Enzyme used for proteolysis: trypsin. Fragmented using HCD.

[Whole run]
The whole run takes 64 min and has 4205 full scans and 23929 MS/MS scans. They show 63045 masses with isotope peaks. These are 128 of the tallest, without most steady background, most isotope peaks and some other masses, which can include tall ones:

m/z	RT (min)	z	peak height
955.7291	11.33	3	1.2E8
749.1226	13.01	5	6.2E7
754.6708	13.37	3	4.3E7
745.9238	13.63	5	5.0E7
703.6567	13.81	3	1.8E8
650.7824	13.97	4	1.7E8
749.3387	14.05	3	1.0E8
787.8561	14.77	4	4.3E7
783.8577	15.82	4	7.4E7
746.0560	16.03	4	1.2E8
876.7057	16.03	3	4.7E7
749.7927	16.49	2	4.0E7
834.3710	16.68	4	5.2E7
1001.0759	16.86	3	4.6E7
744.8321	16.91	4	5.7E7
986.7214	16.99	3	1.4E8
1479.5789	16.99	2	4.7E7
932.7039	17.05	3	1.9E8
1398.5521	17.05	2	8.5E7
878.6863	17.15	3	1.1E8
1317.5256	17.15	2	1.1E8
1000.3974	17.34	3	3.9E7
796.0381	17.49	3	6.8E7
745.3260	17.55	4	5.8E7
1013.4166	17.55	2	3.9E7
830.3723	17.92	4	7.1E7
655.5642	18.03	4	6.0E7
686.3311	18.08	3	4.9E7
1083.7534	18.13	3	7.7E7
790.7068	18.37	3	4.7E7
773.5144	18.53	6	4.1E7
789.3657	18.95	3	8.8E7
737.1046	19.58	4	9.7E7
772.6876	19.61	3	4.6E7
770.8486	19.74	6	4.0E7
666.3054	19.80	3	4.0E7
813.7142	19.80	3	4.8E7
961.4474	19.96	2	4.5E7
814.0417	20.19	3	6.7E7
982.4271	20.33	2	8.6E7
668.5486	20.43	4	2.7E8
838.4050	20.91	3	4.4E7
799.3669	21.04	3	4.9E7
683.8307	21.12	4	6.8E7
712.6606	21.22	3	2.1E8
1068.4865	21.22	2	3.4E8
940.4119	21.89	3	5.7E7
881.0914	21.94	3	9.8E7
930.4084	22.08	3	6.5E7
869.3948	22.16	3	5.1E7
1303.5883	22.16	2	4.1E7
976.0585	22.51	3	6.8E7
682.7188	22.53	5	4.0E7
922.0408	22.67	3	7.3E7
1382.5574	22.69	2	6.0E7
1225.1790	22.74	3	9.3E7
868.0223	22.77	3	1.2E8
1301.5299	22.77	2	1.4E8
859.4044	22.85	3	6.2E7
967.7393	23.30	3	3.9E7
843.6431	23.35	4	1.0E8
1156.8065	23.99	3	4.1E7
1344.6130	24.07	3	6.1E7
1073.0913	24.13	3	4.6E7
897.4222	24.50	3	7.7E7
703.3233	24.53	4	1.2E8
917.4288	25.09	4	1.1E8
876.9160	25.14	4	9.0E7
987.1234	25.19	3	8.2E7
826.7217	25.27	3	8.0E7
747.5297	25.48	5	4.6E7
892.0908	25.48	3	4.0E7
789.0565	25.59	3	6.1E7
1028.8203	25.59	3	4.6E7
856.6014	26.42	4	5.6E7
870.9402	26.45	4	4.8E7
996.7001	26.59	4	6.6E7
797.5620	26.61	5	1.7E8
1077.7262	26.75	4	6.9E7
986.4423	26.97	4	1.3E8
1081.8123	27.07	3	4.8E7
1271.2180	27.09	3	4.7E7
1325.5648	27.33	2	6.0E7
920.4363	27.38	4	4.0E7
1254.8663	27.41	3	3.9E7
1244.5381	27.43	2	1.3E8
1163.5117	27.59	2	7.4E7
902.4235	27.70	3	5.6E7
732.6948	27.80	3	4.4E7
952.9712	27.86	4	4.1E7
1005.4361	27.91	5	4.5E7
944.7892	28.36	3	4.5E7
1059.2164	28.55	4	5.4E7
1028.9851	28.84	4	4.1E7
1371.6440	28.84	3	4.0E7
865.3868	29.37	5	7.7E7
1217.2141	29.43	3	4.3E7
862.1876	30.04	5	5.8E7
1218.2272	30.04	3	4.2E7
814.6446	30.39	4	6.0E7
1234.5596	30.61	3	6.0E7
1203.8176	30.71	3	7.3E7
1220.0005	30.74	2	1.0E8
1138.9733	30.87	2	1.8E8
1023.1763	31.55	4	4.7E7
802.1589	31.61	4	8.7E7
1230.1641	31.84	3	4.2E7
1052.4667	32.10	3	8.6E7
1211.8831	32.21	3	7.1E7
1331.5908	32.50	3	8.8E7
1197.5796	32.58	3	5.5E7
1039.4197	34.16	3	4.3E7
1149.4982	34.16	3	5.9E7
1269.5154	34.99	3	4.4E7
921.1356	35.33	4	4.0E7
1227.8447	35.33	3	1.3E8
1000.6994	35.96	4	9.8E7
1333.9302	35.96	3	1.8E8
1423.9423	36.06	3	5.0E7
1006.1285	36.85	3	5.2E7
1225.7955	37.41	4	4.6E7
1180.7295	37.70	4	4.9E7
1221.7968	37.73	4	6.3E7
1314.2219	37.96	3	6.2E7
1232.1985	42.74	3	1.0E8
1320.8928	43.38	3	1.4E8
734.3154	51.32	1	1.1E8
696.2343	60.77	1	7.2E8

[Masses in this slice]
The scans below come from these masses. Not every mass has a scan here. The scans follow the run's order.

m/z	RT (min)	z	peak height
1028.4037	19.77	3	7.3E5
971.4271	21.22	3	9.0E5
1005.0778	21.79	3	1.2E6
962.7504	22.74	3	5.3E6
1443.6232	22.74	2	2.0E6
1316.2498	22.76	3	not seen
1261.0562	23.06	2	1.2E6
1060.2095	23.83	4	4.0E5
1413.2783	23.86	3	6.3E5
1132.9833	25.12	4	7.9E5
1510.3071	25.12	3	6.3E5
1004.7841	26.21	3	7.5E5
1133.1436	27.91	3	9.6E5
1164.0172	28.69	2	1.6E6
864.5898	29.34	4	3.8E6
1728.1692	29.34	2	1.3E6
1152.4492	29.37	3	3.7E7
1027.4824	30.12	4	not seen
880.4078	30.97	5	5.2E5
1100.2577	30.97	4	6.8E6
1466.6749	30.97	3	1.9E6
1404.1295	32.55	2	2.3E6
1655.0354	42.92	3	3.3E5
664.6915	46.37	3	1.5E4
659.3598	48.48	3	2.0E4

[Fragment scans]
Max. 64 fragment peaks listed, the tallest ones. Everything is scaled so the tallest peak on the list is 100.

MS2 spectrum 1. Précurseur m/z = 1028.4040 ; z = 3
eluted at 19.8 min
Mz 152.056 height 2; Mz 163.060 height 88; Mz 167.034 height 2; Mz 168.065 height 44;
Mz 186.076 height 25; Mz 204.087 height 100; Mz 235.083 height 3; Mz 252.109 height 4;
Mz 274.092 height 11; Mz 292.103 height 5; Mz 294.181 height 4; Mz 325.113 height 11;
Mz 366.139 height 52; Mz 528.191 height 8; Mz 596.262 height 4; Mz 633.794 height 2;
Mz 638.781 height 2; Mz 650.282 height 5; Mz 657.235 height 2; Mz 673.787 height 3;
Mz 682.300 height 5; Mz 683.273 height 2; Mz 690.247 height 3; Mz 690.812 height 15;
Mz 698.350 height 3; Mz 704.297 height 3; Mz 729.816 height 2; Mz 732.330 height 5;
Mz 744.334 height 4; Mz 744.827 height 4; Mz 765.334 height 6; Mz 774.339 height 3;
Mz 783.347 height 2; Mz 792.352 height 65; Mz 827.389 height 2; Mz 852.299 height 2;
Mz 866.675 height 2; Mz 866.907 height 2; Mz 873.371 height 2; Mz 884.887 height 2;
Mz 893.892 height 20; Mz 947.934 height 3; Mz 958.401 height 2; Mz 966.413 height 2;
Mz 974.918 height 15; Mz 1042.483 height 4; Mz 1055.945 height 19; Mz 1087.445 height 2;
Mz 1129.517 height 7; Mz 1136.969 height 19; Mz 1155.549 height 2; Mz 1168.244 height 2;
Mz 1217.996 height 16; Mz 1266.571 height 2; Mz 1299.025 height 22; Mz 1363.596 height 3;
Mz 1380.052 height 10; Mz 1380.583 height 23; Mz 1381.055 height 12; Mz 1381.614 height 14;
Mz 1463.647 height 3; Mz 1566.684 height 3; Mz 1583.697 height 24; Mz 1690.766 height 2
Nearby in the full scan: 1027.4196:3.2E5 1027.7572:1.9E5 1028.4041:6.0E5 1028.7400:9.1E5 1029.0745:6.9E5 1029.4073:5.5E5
Shortlist:
1. NHSSQEFQEFK plus an N-glycan near 1703 Da; its composition is open 90%
Peak identities: 168.065 HexNAc-2H2O; 186.076 HexNAc-H2O; 204.087 HexNAc; 235.083 b2-NH3; 252.109 b2; 294.181 y2; 366.139 HexHexNAc; 528.191 Hex2HexNAc; 596.262 Y2 3+; 633.794 y10 2+; 650.282 Y3 3+; 683.273 b6; 690.812 Y0 2+; 698.350 y5; 704.297 Y4 3+; 792.352 Y1 2+; 827.389 y6; 893.892 Y2 2+; 958.401 b8; 974.918 Y3 2+; 1042.483 y8; 1055.945 Y4 2+; 1087.445 b9; 1129.517 y9; 1136.969 Y5 2+; 1266.571 y10; 1583.697 Y1

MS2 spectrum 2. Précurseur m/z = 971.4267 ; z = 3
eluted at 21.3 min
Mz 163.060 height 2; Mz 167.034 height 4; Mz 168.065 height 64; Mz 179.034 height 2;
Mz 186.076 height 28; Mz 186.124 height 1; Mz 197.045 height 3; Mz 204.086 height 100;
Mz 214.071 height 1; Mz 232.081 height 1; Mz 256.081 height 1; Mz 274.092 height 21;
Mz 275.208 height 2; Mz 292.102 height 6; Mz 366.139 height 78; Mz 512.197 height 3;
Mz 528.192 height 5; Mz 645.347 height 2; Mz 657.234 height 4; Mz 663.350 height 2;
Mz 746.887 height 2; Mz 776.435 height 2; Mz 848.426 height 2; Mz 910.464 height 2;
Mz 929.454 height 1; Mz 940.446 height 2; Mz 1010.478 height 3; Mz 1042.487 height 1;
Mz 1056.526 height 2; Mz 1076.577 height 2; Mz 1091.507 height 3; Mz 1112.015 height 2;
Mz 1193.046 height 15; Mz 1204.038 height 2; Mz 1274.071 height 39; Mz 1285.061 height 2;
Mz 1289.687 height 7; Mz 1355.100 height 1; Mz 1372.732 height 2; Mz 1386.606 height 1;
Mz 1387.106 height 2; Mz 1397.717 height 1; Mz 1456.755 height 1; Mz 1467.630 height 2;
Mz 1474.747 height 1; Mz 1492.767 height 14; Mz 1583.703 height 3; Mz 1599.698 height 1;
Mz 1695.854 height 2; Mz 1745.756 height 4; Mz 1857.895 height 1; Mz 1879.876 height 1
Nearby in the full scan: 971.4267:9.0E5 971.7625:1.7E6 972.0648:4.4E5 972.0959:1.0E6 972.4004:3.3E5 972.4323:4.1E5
Shortlist:
1. NVTAQIC[Carbamidomethyl]IDKK plus an N-glycan near 1623 Da; its composition is open 90%
Peak identities: 168.065 HexNAc-2H2O; 186.076 HexNAc-H2O; 186.124 a2; 204.086 HexNAc; 275.208 y2; 366.139 HexHexNAc; 528.192 Hex2HexNAc; 645.347 y5-H2O; 663.350 y5; 746.887 Y1 2+; 776.435 y6; 848.426 Y2 2+; 929.454 Y3 2+; 1010.478 Y4 2+; 1076.577 y9; 1091.507 Y5 2+; 1289.687 Y0; 1492.767 Y1; 1695.854 Y2; 1857.895 Y3

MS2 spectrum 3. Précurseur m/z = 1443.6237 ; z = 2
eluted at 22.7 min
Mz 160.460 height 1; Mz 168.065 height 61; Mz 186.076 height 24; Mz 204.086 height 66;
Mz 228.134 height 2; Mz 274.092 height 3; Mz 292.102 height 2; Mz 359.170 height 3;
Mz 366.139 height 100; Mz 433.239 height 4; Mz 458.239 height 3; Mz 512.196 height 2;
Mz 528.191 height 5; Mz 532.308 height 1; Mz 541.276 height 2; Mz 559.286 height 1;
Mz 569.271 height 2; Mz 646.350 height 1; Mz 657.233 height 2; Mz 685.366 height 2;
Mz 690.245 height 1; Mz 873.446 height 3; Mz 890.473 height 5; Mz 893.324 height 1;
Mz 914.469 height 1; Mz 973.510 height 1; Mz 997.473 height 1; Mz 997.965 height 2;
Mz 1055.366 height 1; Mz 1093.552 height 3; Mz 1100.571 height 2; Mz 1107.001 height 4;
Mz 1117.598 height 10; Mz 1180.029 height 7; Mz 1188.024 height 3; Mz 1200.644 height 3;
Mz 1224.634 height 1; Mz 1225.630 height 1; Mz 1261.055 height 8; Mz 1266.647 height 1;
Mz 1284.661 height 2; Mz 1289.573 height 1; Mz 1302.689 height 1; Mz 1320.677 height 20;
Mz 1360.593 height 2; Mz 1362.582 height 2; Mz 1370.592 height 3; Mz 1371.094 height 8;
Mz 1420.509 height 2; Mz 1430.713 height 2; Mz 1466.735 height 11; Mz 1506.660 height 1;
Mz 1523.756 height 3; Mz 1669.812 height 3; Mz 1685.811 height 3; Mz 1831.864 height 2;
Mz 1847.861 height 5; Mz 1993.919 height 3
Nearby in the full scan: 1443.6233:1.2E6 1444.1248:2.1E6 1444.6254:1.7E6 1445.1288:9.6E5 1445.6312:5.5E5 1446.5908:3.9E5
Shortlist:
1. VQPFNVTQGK, glycosylated (about 1769 Da of glycan, composition uncertain) 90%
Peak identities: 168.065 HexNAc-2H2O; 186.076 HexNAc-H2O; 204.086 HexNAc; 228.134 b2; 359.170 internal-PFN; 366.139 HexHexNAc; 433.239 y4; 458.239 internal-PFNV; 512.196 HexHexNAcFuc; 528.191 Hex2HexNAc; 532.308 y5; 559.286 internal-PFNVT; 569.271 b5-NH3; 646.350 y6; 685.366 b6; 873.446 y8-NH3; 890.473 y8; 914.469 b8; 1117.598 Y0; 1320.677 Y1; 1466.735 Y1+Fuc; 1523.756 Y2; 1669.812 Y2+Fuc; 1685.811 Y3; 1847.861 Y4

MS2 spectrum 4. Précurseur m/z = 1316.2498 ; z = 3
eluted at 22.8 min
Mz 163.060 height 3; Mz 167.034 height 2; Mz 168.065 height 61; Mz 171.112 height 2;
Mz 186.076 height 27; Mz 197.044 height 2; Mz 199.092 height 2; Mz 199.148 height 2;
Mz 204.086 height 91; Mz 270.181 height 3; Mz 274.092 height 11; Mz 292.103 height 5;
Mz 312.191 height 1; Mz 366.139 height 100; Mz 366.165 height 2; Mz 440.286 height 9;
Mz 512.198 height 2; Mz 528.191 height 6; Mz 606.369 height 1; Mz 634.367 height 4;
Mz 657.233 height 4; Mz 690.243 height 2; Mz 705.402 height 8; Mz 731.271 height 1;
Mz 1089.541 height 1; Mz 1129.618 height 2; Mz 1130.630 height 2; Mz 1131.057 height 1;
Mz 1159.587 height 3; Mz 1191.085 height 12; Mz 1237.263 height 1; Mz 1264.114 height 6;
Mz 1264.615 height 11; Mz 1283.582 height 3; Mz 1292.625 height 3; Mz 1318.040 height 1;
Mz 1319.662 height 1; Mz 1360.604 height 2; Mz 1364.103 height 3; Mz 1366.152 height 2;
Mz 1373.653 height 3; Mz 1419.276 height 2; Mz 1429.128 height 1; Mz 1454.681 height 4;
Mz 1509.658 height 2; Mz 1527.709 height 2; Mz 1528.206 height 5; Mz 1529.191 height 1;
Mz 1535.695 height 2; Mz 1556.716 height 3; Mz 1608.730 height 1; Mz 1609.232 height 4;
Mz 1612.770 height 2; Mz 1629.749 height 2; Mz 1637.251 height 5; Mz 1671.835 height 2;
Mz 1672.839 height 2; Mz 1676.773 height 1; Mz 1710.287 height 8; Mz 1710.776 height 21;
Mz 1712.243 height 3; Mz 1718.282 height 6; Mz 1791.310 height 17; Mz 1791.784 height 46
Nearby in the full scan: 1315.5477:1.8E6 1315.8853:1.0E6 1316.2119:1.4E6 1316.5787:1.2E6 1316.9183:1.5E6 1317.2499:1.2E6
Shortlist:
1. VAVVQHAPSESVDNASM[Oxidation]PPVK carrying about 1769 Da of N-glycan of unsettled composition 90%
Peak identities: 168.065 HexNAc-2H2O; 171.112 b2; 186.076 HexNAc-H2O; 204.086 HexNAc; 270.181 b3; 366.139 HexHexNAc; 440.286 y4; 512.198 HexHexNAcFuc; 528.191 Hex2HexNAc; 606.369 a6; 634.367 b6; 705.402 b7; 1089.541 Y0 2+; 1191.085 Y1 2+; 1264.114 Y1+Fuc 2+; 1264.615 Y1+Fuc 2+ 13C; 1292.625 Y2 2+; 1319.662 b13; 1373.653 Y3 2+; 1454.681 Y4 2+; 1527.709 y15-NH3; 1535.695 Y5 2+

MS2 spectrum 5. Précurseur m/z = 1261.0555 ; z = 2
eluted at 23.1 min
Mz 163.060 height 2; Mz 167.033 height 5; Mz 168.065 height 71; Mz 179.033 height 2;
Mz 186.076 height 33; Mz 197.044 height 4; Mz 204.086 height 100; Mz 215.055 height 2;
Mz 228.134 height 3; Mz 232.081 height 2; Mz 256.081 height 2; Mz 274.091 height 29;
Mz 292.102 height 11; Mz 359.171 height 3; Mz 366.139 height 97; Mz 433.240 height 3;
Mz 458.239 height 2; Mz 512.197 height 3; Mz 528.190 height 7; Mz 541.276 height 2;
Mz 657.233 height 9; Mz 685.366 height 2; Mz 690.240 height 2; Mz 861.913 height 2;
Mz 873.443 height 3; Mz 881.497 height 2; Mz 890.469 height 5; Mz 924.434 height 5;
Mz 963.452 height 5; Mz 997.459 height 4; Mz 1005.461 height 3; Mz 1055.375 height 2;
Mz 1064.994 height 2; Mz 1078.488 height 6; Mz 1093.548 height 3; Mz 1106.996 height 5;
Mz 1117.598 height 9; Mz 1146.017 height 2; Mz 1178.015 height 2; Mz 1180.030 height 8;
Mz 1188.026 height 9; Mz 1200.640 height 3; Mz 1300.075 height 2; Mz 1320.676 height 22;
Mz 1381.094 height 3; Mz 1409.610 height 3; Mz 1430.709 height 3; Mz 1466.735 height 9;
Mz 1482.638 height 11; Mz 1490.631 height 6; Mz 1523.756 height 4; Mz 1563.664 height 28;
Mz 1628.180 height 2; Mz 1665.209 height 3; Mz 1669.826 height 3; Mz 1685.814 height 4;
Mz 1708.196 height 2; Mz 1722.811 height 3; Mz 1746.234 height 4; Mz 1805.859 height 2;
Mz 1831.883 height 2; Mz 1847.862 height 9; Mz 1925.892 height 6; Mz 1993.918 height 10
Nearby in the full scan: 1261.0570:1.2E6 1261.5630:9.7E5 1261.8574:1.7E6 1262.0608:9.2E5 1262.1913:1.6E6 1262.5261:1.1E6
Shortlist:
1. VQPFNVTQGK, glycosylated (about 1404 Da of glycan, composition uncertain) 90%
Peak identities: 168.065 HexNAc-2H2O; 186.076 HexNAc-H2O; 204.086 HexNAc; 228.134 b2; 359.171 internal-PFN; 366.139 HexHexNAc; 433.240 y4; 458.239 internal-PFNV; 512.197 HexHexNAcFuc; 528.190 Hex2HexNAc; 685.366 b6; 873.443 y8-NH3; 890.469 y8; 924.434 Y4 2+; 1005.461 Y5 2+; 1117.598 Y0; 1320.676 Y1; 1466.735 Y1+Fuc; 1523.756 Y2; 1669.826 Y2+Fuc; 1685.814 Y3; 1847.862 Y4

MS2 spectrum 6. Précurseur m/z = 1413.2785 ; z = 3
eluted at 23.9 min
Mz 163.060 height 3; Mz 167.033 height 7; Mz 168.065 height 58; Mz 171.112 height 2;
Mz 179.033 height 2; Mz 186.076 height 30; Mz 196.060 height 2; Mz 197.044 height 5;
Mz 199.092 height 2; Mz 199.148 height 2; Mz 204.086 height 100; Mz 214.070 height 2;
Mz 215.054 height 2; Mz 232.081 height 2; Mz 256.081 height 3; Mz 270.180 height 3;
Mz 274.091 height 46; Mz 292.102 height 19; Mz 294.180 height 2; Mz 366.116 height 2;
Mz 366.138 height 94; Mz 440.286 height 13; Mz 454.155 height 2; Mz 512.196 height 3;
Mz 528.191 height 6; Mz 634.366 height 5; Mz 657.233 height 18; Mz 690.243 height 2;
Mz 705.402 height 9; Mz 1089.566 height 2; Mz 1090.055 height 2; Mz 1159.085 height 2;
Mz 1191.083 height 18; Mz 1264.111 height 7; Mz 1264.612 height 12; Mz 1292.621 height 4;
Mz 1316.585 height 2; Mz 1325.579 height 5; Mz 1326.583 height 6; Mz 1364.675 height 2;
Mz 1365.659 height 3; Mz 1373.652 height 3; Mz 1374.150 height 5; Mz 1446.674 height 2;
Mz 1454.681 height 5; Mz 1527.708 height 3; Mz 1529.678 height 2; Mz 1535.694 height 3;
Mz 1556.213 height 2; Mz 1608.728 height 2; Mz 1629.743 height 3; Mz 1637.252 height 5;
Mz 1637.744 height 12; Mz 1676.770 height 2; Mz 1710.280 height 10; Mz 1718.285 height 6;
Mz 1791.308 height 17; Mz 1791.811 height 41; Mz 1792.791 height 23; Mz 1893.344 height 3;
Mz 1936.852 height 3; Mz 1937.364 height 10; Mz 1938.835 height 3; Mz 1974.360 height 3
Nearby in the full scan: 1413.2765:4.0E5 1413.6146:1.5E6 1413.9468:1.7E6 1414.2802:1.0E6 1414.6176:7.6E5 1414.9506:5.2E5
Shortlist:
1. VAVVQHAPSESVDN[Glycan:HexNAc4Hex5Fuc1NeuAc1]ASM[Oxidation]PPVK 90%
Peak identities: 168.065 HexNAc-2H2O; 171.112 b2; 186.076 HexNAc-H2O; 204.086 HexNAc; 270.180 b3; 274.091 NeuAc-H2O; 292.102 NeuAc; 294.180 internal-PPV; 366.138 HexHexNAc; 440.286 y4; 512.196 HexHexNAcFuc; 528.191 Hex2HexNAc; 634.366 b6; 657.233 HexHexNAcNeuAc; 705.402 b7; 1191.083 Y1 2+; 1264.111 Y1+Fuc 2+; 1264.612 Y1+Fuc 2+ 13C; 1292.621 Y2 2+; 1365.659 Y2+Fuc 2+; 1373.652 Y3 2+; 1374.150 Y3 2+ 13C; 1454.681 Y4 2+; 1527.708 y15-NH3; 1535.694 Y5 2+

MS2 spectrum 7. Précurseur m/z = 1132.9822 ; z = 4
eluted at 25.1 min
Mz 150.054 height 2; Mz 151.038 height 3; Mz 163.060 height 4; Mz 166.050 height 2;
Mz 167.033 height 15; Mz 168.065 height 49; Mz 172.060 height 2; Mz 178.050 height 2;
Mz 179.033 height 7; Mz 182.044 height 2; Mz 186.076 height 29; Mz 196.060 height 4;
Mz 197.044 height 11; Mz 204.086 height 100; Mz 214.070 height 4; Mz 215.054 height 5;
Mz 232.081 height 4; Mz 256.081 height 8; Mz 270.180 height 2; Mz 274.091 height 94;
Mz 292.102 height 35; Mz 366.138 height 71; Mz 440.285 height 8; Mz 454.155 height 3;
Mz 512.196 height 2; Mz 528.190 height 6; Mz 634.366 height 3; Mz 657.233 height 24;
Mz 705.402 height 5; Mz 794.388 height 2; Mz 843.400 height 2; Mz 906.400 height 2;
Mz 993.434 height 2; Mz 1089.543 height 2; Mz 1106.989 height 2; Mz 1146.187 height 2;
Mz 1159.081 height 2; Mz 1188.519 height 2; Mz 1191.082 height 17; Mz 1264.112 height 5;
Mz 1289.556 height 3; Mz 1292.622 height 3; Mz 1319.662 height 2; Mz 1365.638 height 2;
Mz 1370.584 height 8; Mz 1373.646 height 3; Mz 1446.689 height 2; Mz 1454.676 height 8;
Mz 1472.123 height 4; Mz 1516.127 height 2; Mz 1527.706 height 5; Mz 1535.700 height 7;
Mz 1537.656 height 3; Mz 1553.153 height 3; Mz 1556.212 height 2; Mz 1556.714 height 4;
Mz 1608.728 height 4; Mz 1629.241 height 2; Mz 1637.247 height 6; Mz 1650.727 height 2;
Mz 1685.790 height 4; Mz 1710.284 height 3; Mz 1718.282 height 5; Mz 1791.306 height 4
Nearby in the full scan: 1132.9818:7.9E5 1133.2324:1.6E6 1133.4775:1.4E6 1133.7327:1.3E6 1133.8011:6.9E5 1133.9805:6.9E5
Shortlist:
1. VAVVQHAPSESVDN[Glycan:HexNAc4Hex5Fuc1NeuAc2]ASM[Oxidation]PPVK 90%
Peak identities: 168.065 HexNAc-2H2O; 186.076 HexNAc-H2O; 204.086 HexNAc; 270.180 b3; 274.091 NeuAc-H2O; 292.102 NeuAc; 366.138 HexHexNAc; 440.285 y4; 512.196 HexHexNAcFuc; 528.190 Hex2HexNAc; 634.366 b6; 657.233 HexHexNAcNeuAc; 705.402 b7; 794.388 Y1 3+; 1089.543 Y0 2+; 1191.082 Y1 2+; 1264.112 Y1+Fuc 2+; 1292.622 Y2 2+; 1319.662 b13; 1373.646 Y3 2+; 1454.676 Y4 2+; 1527.706 y15-NH3; 1535.700 Y5 2+

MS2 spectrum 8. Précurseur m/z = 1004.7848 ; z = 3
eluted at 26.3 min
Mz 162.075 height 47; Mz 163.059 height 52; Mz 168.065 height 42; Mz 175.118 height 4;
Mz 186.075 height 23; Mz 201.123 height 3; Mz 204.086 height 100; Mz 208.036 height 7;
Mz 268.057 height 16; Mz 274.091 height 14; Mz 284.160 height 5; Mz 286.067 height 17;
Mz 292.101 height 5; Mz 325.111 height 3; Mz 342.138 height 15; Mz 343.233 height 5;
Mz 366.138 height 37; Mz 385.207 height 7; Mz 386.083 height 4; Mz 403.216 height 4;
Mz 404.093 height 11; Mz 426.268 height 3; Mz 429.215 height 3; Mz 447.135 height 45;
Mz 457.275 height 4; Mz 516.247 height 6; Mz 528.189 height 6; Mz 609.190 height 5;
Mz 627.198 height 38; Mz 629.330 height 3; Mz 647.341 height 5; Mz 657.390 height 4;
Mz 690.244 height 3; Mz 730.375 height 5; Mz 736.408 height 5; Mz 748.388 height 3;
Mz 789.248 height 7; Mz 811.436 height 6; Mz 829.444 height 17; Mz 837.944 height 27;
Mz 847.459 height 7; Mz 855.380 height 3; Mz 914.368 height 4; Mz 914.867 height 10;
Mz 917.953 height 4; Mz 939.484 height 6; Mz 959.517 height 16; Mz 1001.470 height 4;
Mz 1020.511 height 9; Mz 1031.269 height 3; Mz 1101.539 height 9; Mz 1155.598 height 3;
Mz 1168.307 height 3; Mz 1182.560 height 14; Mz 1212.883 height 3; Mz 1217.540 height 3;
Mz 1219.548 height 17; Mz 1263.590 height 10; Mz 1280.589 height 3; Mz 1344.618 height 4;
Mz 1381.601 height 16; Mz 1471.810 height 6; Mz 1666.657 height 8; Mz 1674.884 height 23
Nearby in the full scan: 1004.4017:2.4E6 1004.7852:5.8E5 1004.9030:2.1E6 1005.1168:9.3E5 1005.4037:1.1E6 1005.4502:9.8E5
Shortlist:
1. LSQGNTTLSINPVK, glycosylated (about 1541 Da of glycan, composition uncertain) 90%
Peak identities: 168.065 HexNAc-2H2O; 186.075 HexNAc-H2O; 201.123 b2; 204.086 HexNAc; 343.233 y3; 366.138 HexHexNAc; 403.216 internal-TTLS; 457.275 y4; 528.189 Hex2HexNAc; 657.390 y6; 736.408 Y0 2+; 837.944 Y1 2+; 939.484 Y2 2+; 1020.511 Y3 2+; 1101.539 Y4 2+; 1182.560 Y5 2+; 1471.810 Y0; 1674.884 Y1

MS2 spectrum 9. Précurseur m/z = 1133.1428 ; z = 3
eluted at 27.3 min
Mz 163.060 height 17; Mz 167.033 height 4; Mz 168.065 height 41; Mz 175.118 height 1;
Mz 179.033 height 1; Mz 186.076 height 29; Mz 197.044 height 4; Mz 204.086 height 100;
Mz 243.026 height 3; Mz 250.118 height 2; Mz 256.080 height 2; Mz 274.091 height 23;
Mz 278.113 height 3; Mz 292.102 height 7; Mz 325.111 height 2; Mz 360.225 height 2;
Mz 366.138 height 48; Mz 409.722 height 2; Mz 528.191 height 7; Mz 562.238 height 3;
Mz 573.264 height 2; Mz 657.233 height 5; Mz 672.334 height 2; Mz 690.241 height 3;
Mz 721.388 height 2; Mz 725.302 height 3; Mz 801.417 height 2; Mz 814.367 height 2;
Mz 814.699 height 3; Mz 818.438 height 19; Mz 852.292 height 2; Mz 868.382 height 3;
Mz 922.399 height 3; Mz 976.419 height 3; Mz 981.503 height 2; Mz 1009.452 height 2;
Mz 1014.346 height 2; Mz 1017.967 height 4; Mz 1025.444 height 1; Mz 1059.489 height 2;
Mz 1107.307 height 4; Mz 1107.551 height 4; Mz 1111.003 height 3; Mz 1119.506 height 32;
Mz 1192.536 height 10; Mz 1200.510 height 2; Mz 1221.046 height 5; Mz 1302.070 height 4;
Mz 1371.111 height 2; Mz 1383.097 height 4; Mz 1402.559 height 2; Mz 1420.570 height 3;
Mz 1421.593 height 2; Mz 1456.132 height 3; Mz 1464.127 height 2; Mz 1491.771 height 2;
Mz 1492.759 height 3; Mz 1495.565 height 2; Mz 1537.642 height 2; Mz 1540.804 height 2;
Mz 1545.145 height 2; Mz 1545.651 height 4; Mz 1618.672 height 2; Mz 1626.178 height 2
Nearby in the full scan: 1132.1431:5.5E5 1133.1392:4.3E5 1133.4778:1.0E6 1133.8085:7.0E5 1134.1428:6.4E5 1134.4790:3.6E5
Shortlist:
1. NYFHYNQSYPPTYNVK with an N-glycan of about 1362 Da, composition not settled 90%
Peak identities: 168.065 HexNAc-2H2O; 186.076 HexNAc-H2O; 204.086 HexNAc; 250.118 a2; 278.113 b2; 360.225 y3; 366.138 HexHexNAc; 409.722 y7 2+; 528.191 Hex2HexNAc; 562.238 b4; 573.264 internal-PPTYN; 672.334 internal-PPTYNV; 721.388 y6; 725.302 b5; 801.417 y7-NH3; 814.367 Y2 3+; 814.699 Y2 3+ 13C; 818.438 y7; 868.382 Y3 3+; 922.399 Y4 3+; 976.419 Y5 3+; 981.503 y8; 1017.967 Y0 2+; 1119.506 Y1 2+; 1192.536 Y1+Fuc 2+; 1221.046 Y2 2+; 1302.070 Y3 2+; 1383.097 Y4 2+; 1464.127 Y5 2+

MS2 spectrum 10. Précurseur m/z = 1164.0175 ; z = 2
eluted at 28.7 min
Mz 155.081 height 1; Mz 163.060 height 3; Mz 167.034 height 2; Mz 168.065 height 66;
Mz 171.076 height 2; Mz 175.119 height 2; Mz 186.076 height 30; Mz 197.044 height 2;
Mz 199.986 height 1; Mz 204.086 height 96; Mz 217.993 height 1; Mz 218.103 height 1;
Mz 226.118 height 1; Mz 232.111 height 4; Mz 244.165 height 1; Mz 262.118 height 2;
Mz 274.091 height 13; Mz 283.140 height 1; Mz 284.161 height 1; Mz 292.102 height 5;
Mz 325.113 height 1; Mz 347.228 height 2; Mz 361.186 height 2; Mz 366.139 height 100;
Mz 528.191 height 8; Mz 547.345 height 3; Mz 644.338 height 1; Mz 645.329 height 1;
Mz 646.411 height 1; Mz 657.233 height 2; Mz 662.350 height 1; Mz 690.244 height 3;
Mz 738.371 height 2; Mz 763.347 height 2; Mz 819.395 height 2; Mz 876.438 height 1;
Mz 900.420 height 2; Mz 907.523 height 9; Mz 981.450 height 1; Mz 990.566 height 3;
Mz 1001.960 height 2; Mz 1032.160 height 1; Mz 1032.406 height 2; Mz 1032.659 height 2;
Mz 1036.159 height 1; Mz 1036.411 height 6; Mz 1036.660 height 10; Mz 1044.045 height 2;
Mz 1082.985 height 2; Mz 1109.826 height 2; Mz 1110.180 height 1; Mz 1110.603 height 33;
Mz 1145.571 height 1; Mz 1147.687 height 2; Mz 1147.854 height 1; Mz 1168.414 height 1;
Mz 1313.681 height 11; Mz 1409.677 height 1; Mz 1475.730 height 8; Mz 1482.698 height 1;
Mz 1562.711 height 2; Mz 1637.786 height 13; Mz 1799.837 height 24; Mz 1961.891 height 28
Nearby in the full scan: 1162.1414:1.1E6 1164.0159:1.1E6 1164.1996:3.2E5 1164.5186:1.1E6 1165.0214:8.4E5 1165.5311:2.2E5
Shortlist:
1. FNVSLTVK, glycosylated (about 1420 Da of glycan, composition uncertain) 90%
Peak identities: 168.065 HexNAc-2H2O; 186.076 HexNAc-H2O; 204.086 HexNAc; 262.118 b2; 347.228 y3; 361.186 b3; 366.139 HexHexNAc; 528.191 Hex2HexNAc; 547.345 y5; 644.338 b6-H2O; 645.329 b6-NH3; 646.411 y6; 662.350 b6; 738.371 Y3 2+; 819.395 Y4 2+; 900.420 Y5 2+; 907.523 Y0; 1110.603 Y1; 1313.681 Y2; 1475.730 Y3; 1637.786 Y4; 1799.837 Y5

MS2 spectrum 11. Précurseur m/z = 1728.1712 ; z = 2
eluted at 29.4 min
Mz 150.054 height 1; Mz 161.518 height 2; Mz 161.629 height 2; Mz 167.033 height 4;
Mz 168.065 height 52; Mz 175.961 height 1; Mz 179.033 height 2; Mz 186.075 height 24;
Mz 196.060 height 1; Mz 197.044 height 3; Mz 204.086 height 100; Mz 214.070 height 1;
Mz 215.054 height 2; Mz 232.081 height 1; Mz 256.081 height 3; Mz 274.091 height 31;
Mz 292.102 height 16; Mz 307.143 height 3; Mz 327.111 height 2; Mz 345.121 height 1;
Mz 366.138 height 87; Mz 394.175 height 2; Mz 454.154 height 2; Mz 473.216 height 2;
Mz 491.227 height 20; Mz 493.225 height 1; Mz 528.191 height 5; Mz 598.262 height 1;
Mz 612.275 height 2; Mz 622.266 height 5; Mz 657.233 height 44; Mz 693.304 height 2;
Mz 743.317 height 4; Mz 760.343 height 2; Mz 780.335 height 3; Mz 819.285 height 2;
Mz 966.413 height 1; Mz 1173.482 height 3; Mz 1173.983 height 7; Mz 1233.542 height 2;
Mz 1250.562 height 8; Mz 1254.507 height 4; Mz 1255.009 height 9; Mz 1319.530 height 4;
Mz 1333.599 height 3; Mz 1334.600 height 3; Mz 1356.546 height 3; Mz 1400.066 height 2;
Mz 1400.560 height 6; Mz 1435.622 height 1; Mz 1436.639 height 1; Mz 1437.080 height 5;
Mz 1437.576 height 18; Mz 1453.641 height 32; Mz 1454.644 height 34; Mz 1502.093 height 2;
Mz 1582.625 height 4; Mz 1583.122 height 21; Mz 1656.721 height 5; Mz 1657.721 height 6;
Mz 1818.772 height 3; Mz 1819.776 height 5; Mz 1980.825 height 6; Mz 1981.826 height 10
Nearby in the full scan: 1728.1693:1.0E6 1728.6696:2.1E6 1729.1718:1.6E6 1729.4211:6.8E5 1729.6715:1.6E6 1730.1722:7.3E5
Shortlist:
1. LGN[Glycan:HexNAc4Hex5NeuAc2]WSAMPSC[Carbamidomethyl]K 90%
Peak identities: 168.065 HexNAc-2H2O; 186.075 HexNAc-H2O; 204.086 HexNAc; 274.091 NeuAc-H2O; 292.102 NeuAc; 307.143 y2; 327.111 internal-PSC[Carbamidomethyl]-H2O; 345.121 internal-PSC[Carbamidomethyl]; 366.138 HexHexNAc; 394.175 y3; 473.216 y4-H2O; 491.227 y4; 528.191 Hex2HexNAc; 612.275 b6-NH3; 622.266 y5; 657.233 HexHexNAcNeuAc; 693.304 y6; 743.317 b7-NH3; 760.343 b7; 780.335 y7; 966.413 y8; 1250.562 Y0; 1453.641 Y1; 1454.644 Y1 13C; 1656.721 Y2; 1657.721 Y2 13C; 1818.772 Y3; 1819.776 Y3 13C; 1980.825 Y4; 1981.826 Y4 13C

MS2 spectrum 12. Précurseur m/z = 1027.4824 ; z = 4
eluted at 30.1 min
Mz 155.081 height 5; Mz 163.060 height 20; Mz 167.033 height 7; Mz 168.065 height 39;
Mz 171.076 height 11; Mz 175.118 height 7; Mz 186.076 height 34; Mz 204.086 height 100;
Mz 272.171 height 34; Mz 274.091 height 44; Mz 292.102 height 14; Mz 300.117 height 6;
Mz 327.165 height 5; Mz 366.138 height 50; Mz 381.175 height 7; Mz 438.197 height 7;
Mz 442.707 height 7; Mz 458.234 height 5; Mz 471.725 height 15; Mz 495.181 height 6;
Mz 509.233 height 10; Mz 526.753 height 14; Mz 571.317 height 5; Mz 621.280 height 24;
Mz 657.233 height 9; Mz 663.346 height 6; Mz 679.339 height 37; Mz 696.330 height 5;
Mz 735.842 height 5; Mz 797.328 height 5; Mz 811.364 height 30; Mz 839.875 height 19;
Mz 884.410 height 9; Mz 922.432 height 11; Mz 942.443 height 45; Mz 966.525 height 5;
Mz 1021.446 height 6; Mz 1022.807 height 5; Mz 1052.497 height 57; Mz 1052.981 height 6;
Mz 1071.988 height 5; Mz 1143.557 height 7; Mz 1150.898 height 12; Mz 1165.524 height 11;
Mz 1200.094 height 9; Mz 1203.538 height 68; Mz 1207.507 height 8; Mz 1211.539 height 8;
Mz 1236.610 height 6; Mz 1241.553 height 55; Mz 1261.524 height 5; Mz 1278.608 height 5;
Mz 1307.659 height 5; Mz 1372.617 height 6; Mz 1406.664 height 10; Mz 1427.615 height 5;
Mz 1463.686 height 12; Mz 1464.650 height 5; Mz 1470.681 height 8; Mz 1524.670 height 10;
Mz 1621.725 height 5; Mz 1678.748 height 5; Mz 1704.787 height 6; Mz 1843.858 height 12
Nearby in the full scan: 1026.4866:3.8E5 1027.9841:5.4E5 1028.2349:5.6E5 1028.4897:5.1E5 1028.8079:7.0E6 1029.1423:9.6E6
Shortlist: unidentified

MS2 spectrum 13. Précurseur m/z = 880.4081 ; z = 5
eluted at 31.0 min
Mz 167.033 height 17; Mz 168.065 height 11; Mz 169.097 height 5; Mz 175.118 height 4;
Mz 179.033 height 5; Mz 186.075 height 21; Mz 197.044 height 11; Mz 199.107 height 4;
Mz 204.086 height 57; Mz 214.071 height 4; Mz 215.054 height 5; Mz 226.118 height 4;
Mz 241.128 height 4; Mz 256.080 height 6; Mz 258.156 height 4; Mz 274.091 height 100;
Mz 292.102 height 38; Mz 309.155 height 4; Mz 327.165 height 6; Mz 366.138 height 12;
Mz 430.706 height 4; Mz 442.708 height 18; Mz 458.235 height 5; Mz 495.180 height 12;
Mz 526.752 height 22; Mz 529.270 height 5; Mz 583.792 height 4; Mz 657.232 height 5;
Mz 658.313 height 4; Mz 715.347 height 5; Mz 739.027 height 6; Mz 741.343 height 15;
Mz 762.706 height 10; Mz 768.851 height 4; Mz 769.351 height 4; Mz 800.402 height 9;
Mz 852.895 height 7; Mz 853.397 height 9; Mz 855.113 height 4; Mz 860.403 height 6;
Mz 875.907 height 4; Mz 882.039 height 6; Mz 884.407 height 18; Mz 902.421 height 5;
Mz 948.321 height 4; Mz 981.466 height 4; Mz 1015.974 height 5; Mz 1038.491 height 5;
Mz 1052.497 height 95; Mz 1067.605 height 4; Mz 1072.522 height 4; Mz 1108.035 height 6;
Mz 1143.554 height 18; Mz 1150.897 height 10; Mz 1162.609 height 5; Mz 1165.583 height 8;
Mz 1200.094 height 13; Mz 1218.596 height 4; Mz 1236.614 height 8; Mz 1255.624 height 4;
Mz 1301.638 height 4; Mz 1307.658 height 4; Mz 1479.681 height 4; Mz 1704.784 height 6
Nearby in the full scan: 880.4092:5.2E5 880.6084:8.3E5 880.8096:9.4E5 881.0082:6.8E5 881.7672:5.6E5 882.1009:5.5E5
Shortlist:
1. TRPGEAGPGASGPESGAGPAPTQLAALPAPEEAGPER with O-linked sugar of composition HexNAc1Hex1NeuAc2 (+947.323 Da) (unlocalised) 90%
Peak identities: 168.065 HexNAc-2H2O; 169.097 internal-PA; 175.118 y1; 186.075 HexNAc-H2O; 199.107 internal-PT; 204.086 HexNAc; 226.118 internal-AGP; 241.128 b2-NH3; 258.156 b2; 274.091 NeuAc-H2O; 292.102 NeuAc; 309.155 internal-PTQ-H2O; 327.165 internal-PTQ; 366.138 HexHexNAc; 442.708 y8 2+; 458.235 y4; 526.752 y10 2+; 529.270 y5; 657.232 HexHexNAcNeuAc; 658.313 y6; 768.851 b18 2+; 769.351 y7-H2O; 852.895 b20 2+; 853.397 b20 2+ 13C; 884.407 y8; 981.466 b11; 1015.974 b23 2+; 1038.491 b12; 1052.497 y10; 1072.522 b24 2+; 1108.035 b25 2+; 1143.554 b26 2+; 1150.897 Y0 3+; 1165.583 y11; 1200.094 b27 2+; 1218.596 y12-H2O; 1236.614 y12; 1307.658 y13; 1479.681 b17; 1704.784 b20

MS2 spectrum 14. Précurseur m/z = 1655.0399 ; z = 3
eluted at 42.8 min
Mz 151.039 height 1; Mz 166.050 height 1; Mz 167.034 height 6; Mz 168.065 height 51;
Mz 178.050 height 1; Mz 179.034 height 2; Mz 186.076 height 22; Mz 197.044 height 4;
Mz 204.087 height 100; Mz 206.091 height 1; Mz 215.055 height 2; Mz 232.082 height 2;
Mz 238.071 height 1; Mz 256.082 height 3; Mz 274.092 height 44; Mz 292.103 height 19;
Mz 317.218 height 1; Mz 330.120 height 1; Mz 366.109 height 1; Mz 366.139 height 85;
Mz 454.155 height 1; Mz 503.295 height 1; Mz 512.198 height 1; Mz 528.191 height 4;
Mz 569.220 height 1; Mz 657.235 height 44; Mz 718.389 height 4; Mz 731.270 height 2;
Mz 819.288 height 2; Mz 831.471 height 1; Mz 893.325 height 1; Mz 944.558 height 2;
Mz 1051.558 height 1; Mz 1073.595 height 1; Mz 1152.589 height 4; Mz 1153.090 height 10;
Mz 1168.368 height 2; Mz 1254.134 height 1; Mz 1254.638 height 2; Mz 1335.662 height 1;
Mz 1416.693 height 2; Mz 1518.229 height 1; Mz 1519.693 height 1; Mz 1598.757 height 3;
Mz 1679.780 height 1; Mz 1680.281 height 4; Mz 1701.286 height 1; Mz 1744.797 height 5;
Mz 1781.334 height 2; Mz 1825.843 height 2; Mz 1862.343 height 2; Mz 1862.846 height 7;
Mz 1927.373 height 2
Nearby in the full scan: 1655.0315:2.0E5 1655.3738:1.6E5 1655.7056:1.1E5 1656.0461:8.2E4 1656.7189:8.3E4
Shortlist:
1. VLSNNSDANLELINTWVAK carrying about 2862 Da of N-glycan of unsettled composition 90%
Peak identities: 168.065 HexNAc-2H2O; 186.076 HexNAc-H2O; 204.087 HexNAc; 274.092 NeuAc-H2O; 292.103 NeuAc; 317.218 y3; 366.139 HexHexNAc; 503.295 y4; 512.198 HexHexNAcFuc; 528.191 Hex2HexNAc; 657.235 HexHexNAcNeuAc; 718.389 y6; 831.471 y7; 944.558 y8; 1073.595 y9; 1152.589 Y1 2+; 1153.090 Y1 2+ 13C; 1254.134 Y2 2+; 1254.638 Y2 2+ 13C

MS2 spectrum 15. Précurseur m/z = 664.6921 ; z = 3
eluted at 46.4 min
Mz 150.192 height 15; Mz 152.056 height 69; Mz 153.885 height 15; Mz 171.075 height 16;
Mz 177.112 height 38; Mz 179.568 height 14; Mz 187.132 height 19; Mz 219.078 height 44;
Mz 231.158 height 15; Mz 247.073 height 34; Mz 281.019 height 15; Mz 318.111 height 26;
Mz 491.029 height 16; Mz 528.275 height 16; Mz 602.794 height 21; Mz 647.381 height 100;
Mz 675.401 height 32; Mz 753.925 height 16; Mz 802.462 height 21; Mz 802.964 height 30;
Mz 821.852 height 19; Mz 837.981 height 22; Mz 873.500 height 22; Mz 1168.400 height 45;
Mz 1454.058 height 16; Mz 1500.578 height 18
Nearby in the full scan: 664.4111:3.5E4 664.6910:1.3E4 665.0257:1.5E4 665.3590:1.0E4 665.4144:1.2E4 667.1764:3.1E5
Shortlist:
1. DMAAVQRTLM[Oxidation]ALGSLAVTK 90%
Peak identities: 219.078 a2; 247.073 b2; 318.111 b3; 602.794 b11 2+; 675.401 y7; 802.462 y15 2+; 802.964 y15 2+ 13C; 837.981 y16 2+; 873.500 y17 2+

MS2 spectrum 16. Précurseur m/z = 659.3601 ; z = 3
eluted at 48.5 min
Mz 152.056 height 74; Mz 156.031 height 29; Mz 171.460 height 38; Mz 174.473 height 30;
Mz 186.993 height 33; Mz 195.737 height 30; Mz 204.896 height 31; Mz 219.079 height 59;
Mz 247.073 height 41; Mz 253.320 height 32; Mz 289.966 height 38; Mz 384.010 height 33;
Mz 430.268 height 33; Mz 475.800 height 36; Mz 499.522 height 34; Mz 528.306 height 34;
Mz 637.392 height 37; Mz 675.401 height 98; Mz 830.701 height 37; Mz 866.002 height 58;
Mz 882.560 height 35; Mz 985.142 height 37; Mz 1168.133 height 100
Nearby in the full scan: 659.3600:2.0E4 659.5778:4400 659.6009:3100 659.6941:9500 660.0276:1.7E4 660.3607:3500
Shortlist:
1. DMAAVQRTLMALGSLAVTK 60%
Peak identities: 219.079 a2; 247.073 b2; 430.268 y9 2+; 675.401 y7

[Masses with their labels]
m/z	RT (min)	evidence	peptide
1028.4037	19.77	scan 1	NHSSQEFQEFK with an N-glycan of about 1703 Da, composition not settled
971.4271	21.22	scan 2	NVTAQIC[Carbamidomethyl]IDKK with an N-glycan of about 1623 Da, composition not settled
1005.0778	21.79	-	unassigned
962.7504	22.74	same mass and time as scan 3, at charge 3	VQPFNVTQGK plus an N-glycan near 1769 Da; its composition is open
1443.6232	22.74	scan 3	VQPFNVTQGK with an N-glycan of about 1769 Da, composition not settled
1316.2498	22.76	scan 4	VAVVQHAPSESVDNASM[Oxidation]PPVK with an N-glycan of about 1769 Da, composition not settled
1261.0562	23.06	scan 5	VQPFNVTQGK plus an N-glycan near 1404 Da; its composition is open
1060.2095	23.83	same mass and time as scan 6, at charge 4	VAVVQHAPSESVDN[Glycan:HexNAc4Hex5Fuc1NeuAc1]ASM[Oxidation]PPVK
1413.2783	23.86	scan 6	VAVVQHAPSESVDN[Glycan:HexNAc4Hex5Fuc1NeuAc1]ASM[Oxidation]PPVK
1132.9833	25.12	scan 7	VAVVQHAPSESVDN[Glycan:HexNAc4Hex5Fuc1NeuAc2]ASM[Oxidation]PPVK
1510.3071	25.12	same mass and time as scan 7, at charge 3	VAVVQHAPSESVDN[Glycan:HexNAc4Hex5Fuc1NeuAc2]ASM[Oxidation]PPVK
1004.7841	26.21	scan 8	LSQGNTTLSINPVK, glycosylated (about 1541 Da of glycan, composition uncertain)
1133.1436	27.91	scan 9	NYFHYNQSYPPTYNVK, glycosylated (about 1362 Da of glycan, composition uncertain)
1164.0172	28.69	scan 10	FNVSLTVK plus an N-glycan near 1420 Da; its composition is open
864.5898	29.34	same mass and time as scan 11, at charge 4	LGN[Glycan:HexNAc4Hex5NeuAc2]WSAMPSC[Carbamidomethyl]K
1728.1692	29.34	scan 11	LGN[Glycan:HexNAc4Hex5NeuAc2]WSAMPSC[Carbamidomethyl]K
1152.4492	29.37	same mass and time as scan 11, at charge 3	LGN[Glycan:HexNAc4Hex5NeuAc2]WSAMPSC[Carbamidomethyl]K
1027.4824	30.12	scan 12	unassigned
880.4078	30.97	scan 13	TRPGEAGPGASGPESGAGPAPTQLAALPAPEEAGPER and O-linked sugar of composition HexNAc1Hex1NeuAc2 (+947.323 Da), position not fixed by the fragments
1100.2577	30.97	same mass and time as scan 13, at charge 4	TRPGEAGPGASGPESGAGPAPTQLAALPAPEEAGPER + O-linked sugar of composition HexNAc1Hex1NeuAc2 (+947.323 Da) (site open)
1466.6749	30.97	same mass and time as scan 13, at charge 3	TRPGEAGPGASGPESGAGPAPTQLAALPAPEEAGPER with O-linked sugar of composition HexNAc1Hex1NeuAc2 (+947.323 Da); the site is not settled
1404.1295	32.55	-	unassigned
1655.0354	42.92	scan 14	VLSNNSDANLELINTWVAK carrying about 2862 Da of N-glycan of unsettled composition
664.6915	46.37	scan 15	DMAAVQRTLM[Oxidation]ALGSLAVTK
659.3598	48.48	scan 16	DMAAVQRTLMALGSLAVTK (uncertain)